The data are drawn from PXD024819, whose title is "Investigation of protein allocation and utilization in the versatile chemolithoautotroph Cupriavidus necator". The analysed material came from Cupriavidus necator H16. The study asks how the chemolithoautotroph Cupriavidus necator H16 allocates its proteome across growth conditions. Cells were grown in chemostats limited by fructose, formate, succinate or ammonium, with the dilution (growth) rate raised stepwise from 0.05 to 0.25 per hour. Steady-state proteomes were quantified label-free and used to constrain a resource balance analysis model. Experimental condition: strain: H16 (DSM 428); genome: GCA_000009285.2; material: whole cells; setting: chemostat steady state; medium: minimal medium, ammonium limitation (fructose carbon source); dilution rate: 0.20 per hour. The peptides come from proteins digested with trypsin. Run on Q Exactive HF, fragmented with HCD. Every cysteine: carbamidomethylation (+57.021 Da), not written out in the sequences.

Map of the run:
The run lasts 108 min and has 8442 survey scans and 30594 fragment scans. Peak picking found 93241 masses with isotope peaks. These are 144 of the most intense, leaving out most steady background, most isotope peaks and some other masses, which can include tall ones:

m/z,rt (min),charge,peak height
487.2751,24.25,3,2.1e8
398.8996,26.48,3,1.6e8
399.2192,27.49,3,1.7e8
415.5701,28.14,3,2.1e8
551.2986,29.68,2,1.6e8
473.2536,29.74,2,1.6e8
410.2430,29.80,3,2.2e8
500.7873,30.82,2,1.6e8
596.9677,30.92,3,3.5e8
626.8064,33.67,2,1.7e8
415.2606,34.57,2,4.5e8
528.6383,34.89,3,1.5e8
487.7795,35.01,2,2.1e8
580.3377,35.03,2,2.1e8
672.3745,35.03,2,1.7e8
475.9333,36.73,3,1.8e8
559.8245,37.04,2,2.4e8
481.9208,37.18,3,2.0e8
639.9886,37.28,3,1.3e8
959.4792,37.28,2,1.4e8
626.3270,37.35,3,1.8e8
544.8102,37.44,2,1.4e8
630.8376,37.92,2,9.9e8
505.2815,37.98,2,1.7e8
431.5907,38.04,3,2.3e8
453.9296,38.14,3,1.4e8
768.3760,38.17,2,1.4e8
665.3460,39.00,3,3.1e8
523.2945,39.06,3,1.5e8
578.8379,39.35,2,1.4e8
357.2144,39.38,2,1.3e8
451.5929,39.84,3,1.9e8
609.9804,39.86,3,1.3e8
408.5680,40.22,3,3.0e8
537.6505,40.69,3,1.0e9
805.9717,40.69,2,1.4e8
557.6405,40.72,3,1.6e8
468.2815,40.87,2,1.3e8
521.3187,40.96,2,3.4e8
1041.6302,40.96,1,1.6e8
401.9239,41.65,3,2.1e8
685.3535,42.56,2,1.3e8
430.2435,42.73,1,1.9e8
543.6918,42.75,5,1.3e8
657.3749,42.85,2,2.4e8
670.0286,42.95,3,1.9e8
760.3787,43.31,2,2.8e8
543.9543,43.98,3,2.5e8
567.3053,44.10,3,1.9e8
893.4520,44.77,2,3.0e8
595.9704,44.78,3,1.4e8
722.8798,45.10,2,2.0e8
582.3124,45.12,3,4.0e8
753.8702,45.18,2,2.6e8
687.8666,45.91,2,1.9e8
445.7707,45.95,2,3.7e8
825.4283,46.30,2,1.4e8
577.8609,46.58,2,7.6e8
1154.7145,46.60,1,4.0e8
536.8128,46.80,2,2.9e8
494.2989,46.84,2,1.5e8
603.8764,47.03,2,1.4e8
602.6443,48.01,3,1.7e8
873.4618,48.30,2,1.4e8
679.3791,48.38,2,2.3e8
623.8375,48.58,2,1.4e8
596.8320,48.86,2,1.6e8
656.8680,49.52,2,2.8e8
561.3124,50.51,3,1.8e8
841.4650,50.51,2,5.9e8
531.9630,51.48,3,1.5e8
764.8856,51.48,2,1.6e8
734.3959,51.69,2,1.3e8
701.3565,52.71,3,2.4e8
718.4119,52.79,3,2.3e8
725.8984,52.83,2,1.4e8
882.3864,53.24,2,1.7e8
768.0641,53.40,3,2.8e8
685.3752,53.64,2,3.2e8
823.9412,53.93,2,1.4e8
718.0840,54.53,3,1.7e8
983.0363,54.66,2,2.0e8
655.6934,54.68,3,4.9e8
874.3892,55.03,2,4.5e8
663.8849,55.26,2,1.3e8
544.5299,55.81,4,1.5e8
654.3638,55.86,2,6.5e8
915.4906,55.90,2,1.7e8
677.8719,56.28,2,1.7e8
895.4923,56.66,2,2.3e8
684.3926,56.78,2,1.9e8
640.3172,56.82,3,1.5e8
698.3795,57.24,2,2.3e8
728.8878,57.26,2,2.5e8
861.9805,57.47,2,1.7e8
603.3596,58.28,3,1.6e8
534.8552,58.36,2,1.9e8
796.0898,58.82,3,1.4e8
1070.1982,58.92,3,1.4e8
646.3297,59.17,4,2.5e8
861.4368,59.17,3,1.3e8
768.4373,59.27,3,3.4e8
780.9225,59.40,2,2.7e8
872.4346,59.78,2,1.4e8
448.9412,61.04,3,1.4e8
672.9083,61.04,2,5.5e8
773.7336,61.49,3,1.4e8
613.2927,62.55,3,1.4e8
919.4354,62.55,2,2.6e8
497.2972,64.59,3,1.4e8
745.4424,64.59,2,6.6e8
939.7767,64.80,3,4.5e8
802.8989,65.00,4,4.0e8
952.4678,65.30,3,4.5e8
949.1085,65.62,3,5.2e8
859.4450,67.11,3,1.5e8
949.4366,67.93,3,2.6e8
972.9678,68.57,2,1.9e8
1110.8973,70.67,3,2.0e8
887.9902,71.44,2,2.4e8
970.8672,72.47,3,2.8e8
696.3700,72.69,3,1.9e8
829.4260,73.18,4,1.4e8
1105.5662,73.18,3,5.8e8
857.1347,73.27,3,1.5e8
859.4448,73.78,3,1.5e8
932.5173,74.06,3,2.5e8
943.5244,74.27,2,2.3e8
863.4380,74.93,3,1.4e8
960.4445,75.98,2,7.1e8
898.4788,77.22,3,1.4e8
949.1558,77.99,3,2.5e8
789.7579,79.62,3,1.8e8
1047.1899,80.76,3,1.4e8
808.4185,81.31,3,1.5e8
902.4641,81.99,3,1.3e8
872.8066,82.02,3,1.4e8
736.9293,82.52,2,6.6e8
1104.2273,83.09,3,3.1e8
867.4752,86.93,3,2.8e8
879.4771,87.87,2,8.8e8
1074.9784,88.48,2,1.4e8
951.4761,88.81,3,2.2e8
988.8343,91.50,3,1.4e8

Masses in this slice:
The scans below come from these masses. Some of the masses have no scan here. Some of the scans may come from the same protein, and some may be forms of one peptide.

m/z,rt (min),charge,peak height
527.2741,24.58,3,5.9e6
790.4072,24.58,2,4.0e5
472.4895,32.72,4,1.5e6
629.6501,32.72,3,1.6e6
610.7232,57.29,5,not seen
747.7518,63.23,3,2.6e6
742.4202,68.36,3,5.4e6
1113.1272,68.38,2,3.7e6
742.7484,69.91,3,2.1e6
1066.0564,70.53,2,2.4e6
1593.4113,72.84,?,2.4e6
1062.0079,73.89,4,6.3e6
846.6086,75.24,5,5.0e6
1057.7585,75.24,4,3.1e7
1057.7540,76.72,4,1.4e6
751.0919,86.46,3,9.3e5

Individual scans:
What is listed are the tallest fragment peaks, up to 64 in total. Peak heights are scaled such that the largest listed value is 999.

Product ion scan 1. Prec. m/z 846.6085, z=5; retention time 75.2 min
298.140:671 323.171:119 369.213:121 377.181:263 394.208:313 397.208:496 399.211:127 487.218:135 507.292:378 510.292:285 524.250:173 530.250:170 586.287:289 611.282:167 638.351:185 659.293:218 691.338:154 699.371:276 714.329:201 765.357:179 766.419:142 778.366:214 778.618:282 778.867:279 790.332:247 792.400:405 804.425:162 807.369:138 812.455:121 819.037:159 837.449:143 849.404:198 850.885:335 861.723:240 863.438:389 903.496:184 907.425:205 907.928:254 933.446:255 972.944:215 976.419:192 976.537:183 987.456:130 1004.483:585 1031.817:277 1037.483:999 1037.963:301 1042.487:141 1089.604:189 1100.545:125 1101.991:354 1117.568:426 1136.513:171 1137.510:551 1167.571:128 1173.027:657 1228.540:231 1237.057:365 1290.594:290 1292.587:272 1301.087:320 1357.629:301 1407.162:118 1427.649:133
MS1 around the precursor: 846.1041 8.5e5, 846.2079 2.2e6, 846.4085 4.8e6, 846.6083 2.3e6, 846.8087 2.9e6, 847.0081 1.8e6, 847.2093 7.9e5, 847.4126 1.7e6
Fragment matches: y3 399.211; y4 530.250; y5 659.293; y6 790.332; y12 1290.594; y13 1427.649; y13(2+) 714.329; y14(2+) 807.369; y15(2+) 850.885; y16(2+) 907.425; y17(2+) 972.944; y19(2+) 1101.991; y20(2+) 1137.510; y21(2+) 1173.027; y22(2+) 1237.057; y23(2+) 1301.087; y24(2+) 1357.629; y25(2+) 1407.162; b3 377.181; b4 524.250; b5 611.282; b7 765.357; b9 933.446; b10 1004.483; b11 1117.568; y22-17(2+) 1228.540; b10-17 987.456; b11-17 1100.545; PAE internal 298.140; PGPA internal 323.171; PGPAA internal 394.208; PAEV internal 397.208; PGPAAL internal 507.292; PAEVL internal 510.292; PAEVLQ internal 638.351; y16(2+) 13C 907.928
Likeliest peptide: VYNFSPGPAALPAEVLQQAAEEMLSWHGTGVSVMEMSHR selected as M+2
How sure: 0.99
Protein: Phosphoserine aminotransferase (serC, Q0KDI3)

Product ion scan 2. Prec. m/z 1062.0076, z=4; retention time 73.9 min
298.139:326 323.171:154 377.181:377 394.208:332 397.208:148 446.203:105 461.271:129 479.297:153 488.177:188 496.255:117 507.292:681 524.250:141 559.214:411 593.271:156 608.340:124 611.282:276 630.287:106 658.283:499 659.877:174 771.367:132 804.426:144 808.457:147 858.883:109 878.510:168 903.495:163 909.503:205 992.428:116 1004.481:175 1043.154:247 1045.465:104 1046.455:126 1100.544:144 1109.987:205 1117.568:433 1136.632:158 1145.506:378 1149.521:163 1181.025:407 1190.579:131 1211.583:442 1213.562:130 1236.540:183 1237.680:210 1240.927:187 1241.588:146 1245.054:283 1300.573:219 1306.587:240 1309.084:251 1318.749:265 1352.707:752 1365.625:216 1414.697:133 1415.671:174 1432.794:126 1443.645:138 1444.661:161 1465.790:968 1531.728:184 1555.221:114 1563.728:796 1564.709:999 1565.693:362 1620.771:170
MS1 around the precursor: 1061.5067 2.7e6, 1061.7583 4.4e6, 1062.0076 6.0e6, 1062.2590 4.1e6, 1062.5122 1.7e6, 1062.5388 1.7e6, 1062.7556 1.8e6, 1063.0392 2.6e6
Fragment matches: y8 992.428; y12 1306.587; y13 1443.645; y15(2+) 858.883; y18(2+) 1045.465; y19(2+) 1109.987; y20(2+) 1145.506; y21(2+) 1181.025; y22(2+) 1245.054; y23(2+) 1309.084; y24(2+) 1365.625; y28(2+) 1563.728; y34(3+) 1211.583; b3 377.181; b4 524.250; b5 611.282; b10 1004.481; b11 1117.568; b14 1414.697; y22-17(2+) 1236.540; y23-17(2+) 1300.573; y28-64(2+) 1531.728; y28-17(2+) 1555.221; b5-18 593.271; b11-17 1100.544; a4 496.255; PAE internal 298.139; PGPA internal 323.171; PGPAA internal 394.208; PAEV internal 397.208; NFSP internal 446.203; PGPAAL internal 507.292; y13 13C 1444.661
Likeliest peptide: VYNFSPGPAALPAEVLQQAAEEMLSWHGTGVSVM[Oxidation]EMSHR selected as M+2
How sure: 0.55
Other candidates: VYNFSPGPAALPAEVLQQAAEEMLSWHGTGVSVMEM[Oxidation]SHR selected as M+2 [0.30]
These differ only in where the modification sits.
Protein: Phosphoserine aminotransferase (serC, Q0KDI3)

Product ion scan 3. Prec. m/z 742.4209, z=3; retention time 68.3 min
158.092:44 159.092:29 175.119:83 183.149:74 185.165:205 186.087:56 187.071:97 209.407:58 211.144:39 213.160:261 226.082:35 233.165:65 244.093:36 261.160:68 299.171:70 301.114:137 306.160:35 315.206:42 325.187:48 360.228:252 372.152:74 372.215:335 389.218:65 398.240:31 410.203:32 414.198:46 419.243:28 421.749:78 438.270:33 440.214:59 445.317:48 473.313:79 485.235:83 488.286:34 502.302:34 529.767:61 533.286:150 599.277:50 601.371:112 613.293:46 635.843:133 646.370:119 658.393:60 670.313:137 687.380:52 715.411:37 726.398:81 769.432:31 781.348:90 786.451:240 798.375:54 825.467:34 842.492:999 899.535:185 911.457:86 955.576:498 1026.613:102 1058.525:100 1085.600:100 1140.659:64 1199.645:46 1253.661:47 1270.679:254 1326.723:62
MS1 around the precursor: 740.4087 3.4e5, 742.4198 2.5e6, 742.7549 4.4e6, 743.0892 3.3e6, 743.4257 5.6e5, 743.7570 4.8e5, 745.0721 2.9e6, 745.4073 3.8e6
Fragment matches: y1 175.119; y2 306.160; y3 419.243; y4 533.286; y5 646.370; y6(2+) 372.215; y7 842.492; y7(2+) 421.749; y8 955.576; y9 1026.613; y10 1140.659; y12 1326.723; b2 213.160; b3 360.228; b4 473.313; b5 601.371; b6 658.393; b7 715.411; b8 786.451; b9 899.535; b11 1085.600; b12 1199.645; b13 1270.679; y1-17 158.092; y6-17 726.398; y7-17 825.467; b8-17 769.432; b13-17 1253.661; a2 185.165; a4 445.317; PL-28 internal 183.149; QG internal 186.087; GE internal 187.071; PL internal 211.144; EN-18 internal 226.082; LF-28 internal 233.165; EN internal 244.093; LF internal 261.160; LQG internal 299.171; GEN internal 301.114; PLN internal 325.187; GENA internal 372.152; FLQ internal 389.218; NAIV internal 398.240; IGEN internal 414.198; PLNL internal 438.270; LFLQ internal 502.302
Likeliest peptide: VLFLQGGAIGENAIVPLNLMR
How sure: 0.99
Protein: Phosphoserine aminotransferase (serC, Q0KDI3)

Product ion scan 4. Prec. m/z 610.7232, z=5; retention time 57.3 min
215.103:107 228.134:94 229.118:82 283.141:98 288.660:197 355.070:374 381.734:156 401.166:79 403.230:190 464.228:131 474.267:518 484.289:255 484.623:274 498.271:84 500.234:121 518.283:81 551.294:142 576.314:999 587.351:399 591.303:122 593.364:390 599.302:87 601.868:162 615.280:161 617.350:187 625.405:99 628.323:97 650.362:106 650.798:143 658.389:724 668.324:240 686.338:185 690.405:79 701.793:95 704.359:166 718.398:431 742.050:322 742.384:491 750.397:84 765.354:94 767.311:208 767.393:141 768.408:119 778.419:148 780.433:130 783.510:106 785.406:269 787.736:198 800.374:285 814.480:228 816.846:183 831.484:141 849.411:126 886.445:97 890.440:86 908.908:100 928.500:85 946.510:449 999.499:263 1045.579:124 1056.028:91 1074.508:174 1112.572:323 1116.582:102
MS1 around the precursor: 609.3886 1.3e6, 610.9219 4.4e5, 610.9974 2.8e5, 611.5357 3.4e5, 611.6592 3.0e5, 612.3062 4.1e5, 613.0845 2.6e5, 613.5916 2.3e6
Fragment matches: y5 576.314; y5(2+) 288.660; y12(3+) 484.289; b7 849.411; b10(2+) 615.280; b11(2+) 650.798; b14(2+) 800.374; b18(2+) 1056.028; b18(3+) 704.359; b19(2+) 1112.572; b19(3+) 742.050; b20(3+) 787.736; PAN internal 283.141; y12(3+) 13C 484.623; b19(3+) 13C 742.384
Likeliest peptide: SREFESIHNEAIADLRELLHIPANFK
How sure: 0.90
Protein: Phosphoserine aminotransferase (serC, Q0KDI3)

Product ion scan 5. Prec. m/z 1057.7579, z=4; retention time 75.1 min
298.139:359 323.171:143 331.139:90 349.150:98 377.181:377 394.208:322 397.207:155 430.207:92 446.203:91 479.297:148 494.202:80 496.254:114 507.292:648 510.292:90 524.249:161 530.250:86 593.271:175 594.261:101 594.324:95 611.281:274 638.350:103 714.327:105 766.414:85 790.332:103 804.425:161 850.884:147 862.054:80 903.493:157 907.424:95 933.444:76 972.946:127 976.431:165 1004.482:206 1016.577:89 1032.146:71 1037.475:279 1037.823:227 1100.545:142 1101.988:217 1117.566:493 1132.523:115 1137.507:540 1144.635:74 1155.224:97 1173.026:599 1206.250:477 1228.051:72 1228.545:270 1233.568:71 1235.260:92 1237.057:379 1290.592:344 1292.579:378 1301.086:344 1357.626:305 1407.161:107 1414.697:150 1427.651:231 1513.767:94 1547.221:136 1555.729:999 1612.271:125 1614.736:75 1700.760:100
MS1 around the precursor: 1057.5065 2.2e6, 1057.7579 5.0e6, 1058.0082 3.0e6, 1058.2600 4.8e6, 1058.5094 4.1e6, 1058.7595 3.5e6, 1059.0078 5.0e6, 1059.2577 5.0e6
Fragment matches: y4 530.250; y6 790.332; y8 976.431; y10 1132.523; y11 1233.568; y12 1290.592; y13 1427.651; y13(2+) 714.327; y15 1700.760; y15(2+) 850.884; y16(2+) 907.424; y17(2+) 972.946; y18(2+) 1037.475; y19(2+) 1101.988; y20(2+) 1137.507; y21(2+) 1173.026; y22(2+) 1237.057; y23(2+) 1301.086; y24(2+) 1357.626; y25(2+) 1407.161; y28(2+) 1555.729; y29(2+) 1612.271; y34(3+) 1206.250; y35(3+) 1235.260; b3 377.181; b4 524.249; b5 611.281; b9 933.444; b10 1004.482; b11 1117.566; b14 1414.697; b15 1513.767; y22-18(2+) 1228.051; y22-17(2+) 1228.545; y23-17(2+) 1292.579; y28-17(2+) 1547.221; b5-18 593.271; b5-17 594.261; b11-17 1100.545; a4 496.254; PAE internal 298.139; PGPA internal 323.171; NFS-18 internal 331.139; NFS internal 349.150; PGPAA internal 394.208; PAEV internal 397.207; NFSP internal 446.203; PGPAAL internal 507.292; PAEVL internal 510.292; PAEVLQ internal 638.350
Likeliest peptide: VYNFSPGPAALPAEVLQQAAEEMLSWHGTGVSVMEMSHR selected as M+1
How sure: 0.99
Protein: Phosphoserine aminotransferase (serC, Q0KDI3)

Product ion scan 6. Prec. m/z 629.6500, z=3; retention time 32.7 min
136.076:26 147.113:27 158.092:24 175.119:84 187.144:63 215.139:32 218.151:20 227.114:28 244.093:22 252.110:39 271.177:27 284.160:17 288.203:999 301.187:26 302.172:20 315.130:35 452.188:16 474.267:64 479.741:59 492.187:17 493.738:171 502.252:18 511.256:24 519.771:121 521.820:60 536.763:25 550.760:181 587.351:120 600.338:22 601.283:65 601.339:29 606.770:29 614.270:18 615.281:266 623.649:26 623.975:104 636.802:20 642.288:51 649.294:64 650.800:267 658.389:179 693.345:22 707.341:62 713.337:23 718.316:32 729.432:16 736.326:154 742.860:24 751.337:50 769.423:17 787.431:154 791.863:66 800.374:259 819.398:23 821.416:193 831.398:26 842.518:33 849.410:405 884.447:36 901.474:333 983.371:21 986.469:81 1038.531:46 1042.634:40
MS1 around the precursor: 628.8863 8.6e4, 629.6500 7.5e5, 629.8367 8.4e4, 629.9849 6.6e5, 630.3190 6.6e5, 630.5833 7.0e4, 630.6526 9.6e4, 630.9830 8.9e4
Compared with scan 4, the neutral mass is about 1162.65 Da lighter. Shared peaks include scan 4's b7, b10(2+), b11(2+) and b14(2+).
Fragment matches: y1 175.119; y2 288.203; y4 474.267; y5 587.351; y6 658.389; y7 787.431; y8 901.474; y9 1038.531; y9(2+) 519.771; b5 649.294; b6 736.326; b7 849.410; b8 986.469; b8(2+) 493.738; b9(2+) 550.760; b10(2+) 615.281; b11(2+) 650.800; b12(2+) 707.341; b13(2+) 742.860; b14(2+) 800.374; y1-17 158.092; y2-17 271.177; y7-18 769.423; y8-17 884.447; y9-17(2+) 511.256; b2-17 227.114; b6-18 718.316; b7-18 831.398; b10-17(2+) 606.770; b11-17(2+) 642.288; b14-17(2+) 791.863; a7 821.416; precursor-18(3+) 623.649; precursor-17(3+) 623.975; NE internal 244.093; HN internal 252.110; NEA internal 315.130; HNEA internal 452.188
Likeliest peptide: SREFESIHNEAIADLR
How sure: 0.99
Protein: Phosphoserine aminotransferase (serC, Q0KDI3)

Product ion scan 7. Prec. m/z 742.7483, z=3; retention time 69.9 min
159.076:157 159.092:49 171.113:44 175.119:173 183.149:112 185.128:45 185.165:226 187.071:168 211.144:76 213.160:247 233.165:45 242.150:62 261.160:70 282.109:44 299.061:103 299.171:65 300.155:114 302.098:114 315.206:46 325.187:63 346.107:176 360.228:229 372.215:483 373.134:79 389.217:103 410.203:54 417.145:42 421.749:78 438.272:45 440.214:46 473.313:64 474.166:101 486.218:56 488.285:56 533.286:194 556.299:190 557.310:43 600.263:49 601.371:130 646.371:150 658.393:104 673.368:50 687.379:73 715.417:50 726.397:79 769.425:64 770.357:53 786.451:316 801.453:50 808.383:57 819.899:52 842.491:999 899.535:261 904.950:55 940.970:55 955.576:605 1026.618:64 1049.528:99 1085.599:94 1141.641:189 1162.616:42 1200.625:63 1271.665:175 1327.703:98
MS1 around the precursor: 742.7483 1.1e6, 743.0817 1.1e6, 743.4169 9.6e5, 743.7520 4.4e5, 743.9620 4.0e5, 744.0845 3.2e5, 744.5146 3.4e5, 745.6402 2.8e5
Relative to scan 3, this peptide measures about 0.98 Da heavier. The peaks in common include scan 3's y1, y4, y5, y6(2+), y7, y7(2+), y8 and y9. Moved by the same mass: scan 3's b12 to 1200.625, b13 to 1271.665, y10 to 1141.641, y12 to 1327.703.
Fragment matches: y1 175.119; y4 533.286; y5 646.371; y6(2+) 372.215; y7 842.491; y7(2+) 421.749; y8 955.576; y9 1026.618; y10 1141.641; y12 1327.703; b2 213.160; b3 360.228; b4 473.313; b5 601.371; b6 658.393; b7 715.417; b8 786.451; b9 899.535; b11 1085.599; b12 1200.625; b13 1271.665; y6-17 726.397; b8-17 769.425; a2 185.165; GE-28 internal 159.076; IG internal 171.113; PL-28 internal 183.149; AI internal 185.128; GE internal 187.071; PL internal 211.144; LF-28 internal 233.165; LQ internal 242.150; LF internal 261.160; LQG internal 299.171; IGE internal 300.155; GEN[Deamidated] internal 302.098; PLN internal 325.187; GEN[Deamidated]A internal 373.134; FLQ internal 389.217; PLNL internal 438.272
Likeliest peptide: VLFLQGGAIGEN[Deamidated]AIVPLNLMR
How sure: 0.99
Protein: Phosphoserine aminotransferase (serC, Q0KDI3)

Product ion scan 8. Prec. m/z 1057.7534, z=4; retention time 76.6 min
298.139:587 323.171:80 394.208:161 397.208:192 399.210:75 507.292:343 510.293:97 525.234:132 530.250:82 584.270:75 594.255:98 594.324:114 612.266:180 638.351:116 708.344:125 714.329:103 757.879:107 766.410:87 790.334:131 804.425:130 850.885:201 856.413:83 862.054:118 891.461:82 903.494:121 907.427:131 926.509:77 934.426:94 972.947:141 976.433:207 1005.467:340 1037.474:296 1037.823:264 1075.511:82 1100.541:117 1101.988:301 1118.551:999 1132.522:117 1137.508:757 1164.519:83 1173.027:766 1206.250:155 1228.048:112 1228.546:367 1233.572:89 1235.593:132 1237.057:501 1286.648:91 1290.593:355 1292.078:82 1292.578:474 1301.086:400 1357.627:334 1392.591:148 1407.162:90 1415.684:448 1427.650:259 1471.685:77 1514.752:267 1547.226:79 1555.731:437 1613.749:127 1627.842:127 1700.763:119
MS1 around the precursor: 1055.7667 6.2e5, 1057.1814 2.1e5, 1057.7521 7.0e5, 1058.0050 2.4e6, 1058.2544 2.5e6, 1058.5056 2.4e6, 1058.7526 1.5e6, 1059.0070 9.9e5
Fragment matches: y3 399.210; y4 530.250; y6 790.334; y8 976.433; y9 1075.511; y10 1132.522; y11 1233.572; y12 1290.593; y13 1427.650; y13(2+) 714.329; y15 1700.763; y15(2+) 850.885; y16(2+) 907.427; y17(2+) 972.947; y18(2+) 1037.474; y19(2+) 1101.988; y20(2+) 1137.508; y21(2+) 1173.027; y22(2+) 1237.057; y23(2+) 1301.086; y24(2+) 1357.627; y25(2+) 1407.162; y26(2+) 1471.685; y28(2+) 1555.731; y34(3+) 1206.250; b4 525.234; b5 612.266; b9 934.426; b10 1005.467; b11 1118.551; b13 1286.648; b14 1415.684; b15 1514.752; b16 1627.842; y21-17(2+) 1164.519; y22-18(2+) 1228.048; y22-17(2+) 1228.546; y23-18(2+) 1292.078; y23-17(2+) 1292.578; y28-17(2+) 1547.226; b5-18 594.255; b11-18 1100.541; a5 584.270; PAE internal 298.139; PGPA internal 323.171; PGPAA internal 394.208; PAEV internal 397.208; PGPAAL internal 507.292; PAEVL internal 510.293; PAEVLQ internal 638.351
Likeliest peptide: VYN[Deamidated]FSPGPAALPAEVLQQAAEEMLSWHGTGVSVMEMSHR
How sure: 0.90
Protein: Phosphoserine aminotransferase (serC, Q0KDI3)

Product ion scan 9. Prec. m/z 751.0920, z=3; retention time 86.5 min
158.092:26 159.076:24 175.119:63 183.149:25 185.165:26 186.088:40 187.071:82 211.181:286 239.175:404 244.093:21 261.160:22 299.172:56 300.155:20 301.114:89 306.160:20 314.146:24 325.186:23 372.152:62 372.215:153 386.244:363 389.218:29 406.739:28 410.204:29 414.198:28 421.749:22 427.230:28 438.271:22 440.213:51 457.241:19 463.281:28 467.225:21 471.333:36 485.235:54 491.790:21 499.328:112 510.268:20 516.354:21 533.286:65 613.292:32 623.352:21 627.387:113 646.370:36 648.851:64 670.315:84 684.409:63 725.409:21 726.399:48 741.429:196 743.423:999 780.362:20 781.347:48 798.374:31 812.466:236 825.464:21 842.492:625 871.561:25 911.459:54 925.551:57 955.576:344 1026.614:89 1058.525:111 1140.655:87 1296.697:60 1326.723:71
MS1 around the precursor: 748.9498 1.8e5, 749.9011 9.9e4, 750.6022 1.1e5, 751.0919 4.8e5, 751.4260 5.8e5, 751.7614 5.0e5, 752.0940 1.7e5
Against scan 3, this peptide measures about 26.01 Da heavier. The peaks in common include that scan's y5, y6(2+), y7, y7(2+), y8, y9, y10 and y12. Shifted by that mass: scan 3's b2 to 239.175, b3 to 386.244, b4 to 499.328, b5 to 627.387, b6 to 684.409.
Fragment matches: y1 175.119; y2 306.160; y4 533.286; y5 646.370; y6 743.423; y6(2+) 372.215; y7 842.492; y7(2+) 421.749; y8 955.576; y9 1026.614; y10 1140.655; y12 1326.723; b2 239.175; b3 386.244; b4 499.328; b5 627.387; b6 684.409; b7 741.429; b8 812.466; b9 925.551; b13 1296.697; y1-17 158.092; y6-17 726.399; y7-17 825.464; a2 211.181; a4 471.333; GE-28 internal 159.076; QG internal 186.088; GE internal 187.071; EN internal 244.093; LF internal 261.160; LQG internal 299.172; IGE internal 300.155; GEN internal 301.114; QGGA internal 314.146; PLN internal 325.186; GENA internal 372.152; FLQ internal 389.218; IGEN internal 414.198; PLNL internal 438.271
Likeliest peptide: [Delta:H(2)C(2)]-VLFLQGGAIGENAIVPLNLMR
How sure: 0.90
Protein: Phosphoserine aminotransferase (serC, Q0KDI3)

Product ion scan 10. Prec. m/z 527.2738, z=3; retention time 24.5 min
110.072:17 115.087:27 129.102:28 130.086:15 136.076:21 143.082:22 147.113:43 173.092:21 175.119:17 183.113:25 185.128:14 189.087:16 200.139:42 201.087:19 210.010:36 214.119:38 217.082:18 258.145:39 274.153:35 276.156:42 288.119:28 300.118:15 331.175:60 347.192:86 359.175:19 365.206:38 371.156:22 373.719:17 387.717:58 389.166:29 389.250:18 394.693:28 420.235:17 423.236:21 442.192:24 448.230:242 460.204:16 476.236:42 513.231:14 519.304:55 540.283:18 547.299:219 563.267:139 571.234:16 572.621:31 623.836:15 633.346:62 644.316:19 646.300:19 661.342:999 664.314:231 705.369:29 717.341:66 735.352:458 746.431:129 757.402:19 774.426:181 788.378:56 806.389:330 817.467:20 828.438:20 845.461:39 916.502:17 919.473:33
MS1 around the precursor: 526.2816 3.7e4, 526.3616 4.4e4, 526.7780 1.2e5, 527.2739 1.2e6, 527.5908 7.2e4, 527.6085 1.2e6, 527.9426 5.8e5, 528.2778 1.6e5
Fragment matches: y1 147.113; y2 276.156; y3 347.192; y4 476.236; y5 563.267; y6 664.314; y7 735.352; y8 806.389; y9 919.473; b4 448.230; b5 547.299; b5(2+) 274.153; b6 661.342; b6(2+) 331.175; b7 774.426; b7(2+) 387.717; b8 845.461; b8(2+) 423.236; b9 916.502; y1-18 129.102; y1-17 130.086; y2-18 258.145; y6-18 646.300; y7-18(2+) 359.175; y8-18 788.378; y8-18(2+) 394.693; b6-17 644.316; b7-17 757.402; b8-17 828.438; a4 420.235; a5 519.304; a6 633.346; a7 746.431; a8 817.467; AA-28 internal 115.087; AA internal 143.082; AT internal 173.092; IA internal 185.128; TS internal 189.087; EA internal 201.087; VN internal 214.119; SE internal 217.082; SEA internal 288.119; ATSE internal 389.166; imm. Y 136.076
Likeliest peptide: RYGAVNIAATSEAEK
How sure: 0.99
Protein: Phosphoserine aminotransferase (serC, Q0KDI3)

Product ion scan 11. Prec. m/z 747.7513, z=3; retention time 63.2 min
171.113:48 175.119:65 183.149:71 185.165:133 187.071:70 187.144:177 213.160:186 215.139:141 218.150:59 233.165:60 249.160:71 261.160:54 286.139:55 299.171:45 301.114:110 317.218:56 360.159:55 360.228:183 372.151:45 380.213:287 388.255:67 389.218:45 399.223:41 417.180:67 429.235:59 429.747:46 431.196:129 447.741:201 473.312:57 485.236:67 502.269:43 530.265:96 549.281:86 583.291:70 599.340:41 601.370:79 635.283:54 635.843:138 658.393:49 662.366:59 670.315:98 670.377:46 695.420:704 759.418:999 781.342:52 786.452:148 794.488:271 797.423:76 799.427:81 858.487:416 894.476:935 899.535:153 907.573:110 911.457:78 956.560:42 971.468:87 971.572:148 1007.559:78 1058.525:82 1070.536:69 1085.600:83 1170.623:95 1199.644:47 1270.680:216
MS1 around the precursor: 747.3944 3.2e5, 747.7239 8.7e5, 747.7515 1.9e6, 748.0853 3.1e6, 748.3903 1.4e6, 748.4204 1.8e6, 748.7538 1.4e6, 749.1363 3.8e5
Compared with scan 3, this peptide measures about 15.99 Da heavier. Shared peaks include that scan's b5, b6, b8, b9, b11, b12, b13 and y1. Shifted by that mass, divided by the ion's charge: scan 3's y4 to 549.281, y5 to 662.366, y6(2+) to 380.213, y7 to 858.487, y7(2+) to 429.747.
Fragment matches: y1 175.119; y4 549.281; y5 662.366; y6 759.418; y6(2+) 380.213; y7 858.487; y7(2+) 429.747; y8 971.572; b2 213.160; b3 360.228; b4 473.312; b5 601.370; b6 658.393; b8 786.452; b9 899.535; b10 956.560; b11 1085.600; b12 1199.644; b13 1270.680; y6-64 695.420; y7-64 794.488; y8-64 907.573; a2 185.165; IG internal 171.113; GE internal 187.071; LF-28 internal 233.165; LF internal 261.160; LQG internal 299.171; GEN internal 301.114; GENA internal 372.151; FLQ internal 389.218
Likeliest peptide: VLFLQGGAIGENAIVPLNLM[Oxidation]R
How sure: 0.99
Protein: Phosphoserine aminotransferase (serC, Q0KDI3)

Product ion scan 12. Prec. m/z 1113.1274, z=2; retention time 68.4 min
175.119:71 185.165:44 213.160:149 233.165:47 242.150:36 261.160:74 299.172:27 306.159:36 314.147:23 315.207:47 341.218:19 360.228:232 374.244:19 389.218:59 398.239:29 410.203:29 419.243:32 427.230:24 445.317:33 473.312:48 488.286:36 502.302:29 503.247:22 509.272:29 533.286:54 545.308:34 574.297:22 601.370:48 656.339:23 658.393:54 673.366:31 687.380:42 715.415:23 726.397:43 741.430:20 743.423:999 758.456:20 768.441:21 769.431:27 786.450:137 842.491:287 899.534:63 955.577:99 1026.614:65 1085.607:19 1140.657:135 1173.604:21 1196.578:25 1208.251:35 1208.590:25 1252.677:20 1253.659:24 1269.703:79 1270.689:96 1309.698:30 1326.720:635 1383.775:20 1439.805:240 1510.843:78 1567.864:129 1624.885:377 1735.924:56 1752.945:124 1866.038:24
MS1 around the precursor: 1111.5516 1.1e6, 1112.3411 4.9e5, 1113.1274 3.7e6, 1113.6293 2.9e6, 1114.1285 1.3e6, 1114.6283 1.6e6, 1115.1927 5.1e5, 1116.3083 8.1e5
Same neutral mass as scan 3, in a different charge state and at about the same time. The peaks in common include scan 3's y2, y3, y4, y7, y8, y9, y10 and y12.
Fragment matches: y1 175.119; y2 306.159; y3 419.243; y4 533.286; y6 743.423; y7 842.491; y8 955.577; y9 1026.614; y10 1140.657; y11 1269.703; y12 1326.720; y13 1439.805; y14 1510.843; y15 1567.864; y16 1624.885; y17 1752.945; y18 1866.038; b2 213.160; b3 360.228; b4 473.312; b5 601.370; b6 658.393; b7 715.415; b8 786.450; b9 899.534; b11 1085.607; b13 1270.689; b14 1383.775; y6-17 726.397; y12-17 1309.698; y17-17 1735.924; b8-18 768.441; b8-17 769.431; b13-18 1252.677; b13-17 1253.659; a2 185.165; a4 445.317; a8 758.456; LF-28 internal 233.165; LQ internal 242.150; LF internal 261.160; LQG internal 299.172; QGGA internal 314.147; LNL internal 341.218; LFL internal 374.244; FLQ internal 389.218; NAIV internal 398.239; LFLQ internal 502.302
Likeliest peptide: VLFLQGGAIGENAIVPLNLMR
How sure: 0.99
Protein: Phosphoserine aminotransferase (serC, Q0KDI3)

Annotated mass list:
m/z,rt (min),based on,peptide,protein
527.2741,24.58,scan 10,RYGAVNIAATSEAEK,serC
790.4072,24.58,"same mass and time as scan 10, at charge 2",RYGAVNIAATSEAEK,serC
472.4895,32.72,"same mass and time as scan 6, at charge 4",SREFESIHNEAIADLR,serC
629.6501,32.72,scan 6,SREFESIHNEAIADLR,serC
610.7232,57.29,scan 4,SREFESIHNEAIADLRELLHIPANFK,serC
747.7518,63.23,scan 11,VLFLQGGAIGENAIVPLNLM[Oxidation]R,serC
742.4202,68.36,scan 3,VLFLQGGAIGENAIVPLNLMR,serC
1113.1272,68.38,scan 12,VLFLQGGAIGENAIVPLNLMR,serC
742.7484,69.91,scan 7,VLFLQGGAIGEN[Deamidated]AIVPLNLMR,serC
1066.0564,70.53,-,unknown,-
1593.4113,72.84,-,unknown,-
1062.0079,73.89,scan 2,VYNFSPGPAALPAEVLQQAAEEMLSWHGTGVSVM[Oxidation]EMSHR selected as M+2 (site uncertain),serC
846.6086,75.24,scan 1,VYNFSPGPAALPAEVLQQAAEEMLSWHGTGVSVMEMSHR selected as M+2,serC
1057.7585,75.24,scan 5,VYNFSPGPAALPAEVLQQAAEEMLSWHGTGVSVMEMSHR selected as M+1,serC
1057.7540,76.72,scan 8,VYN[Deamidated]FSPGPAALPAEVLQQAAEEMLSWHGTGVSVMEMSHR,serC
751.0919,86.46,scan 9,[Delta:H(2)C(2)]-VLFLQGGAIGENAIVPLNLMR,serC

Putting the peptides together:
- Scans 1, 2, 3, 4, 5, 6, 7, 8, 9, 10, 11 and 12: 5 peptides of Phosphoserine aminotransferase (serC, Q0KDI3). These scans cover residues 34-119 and 146-160 of its 398 residues.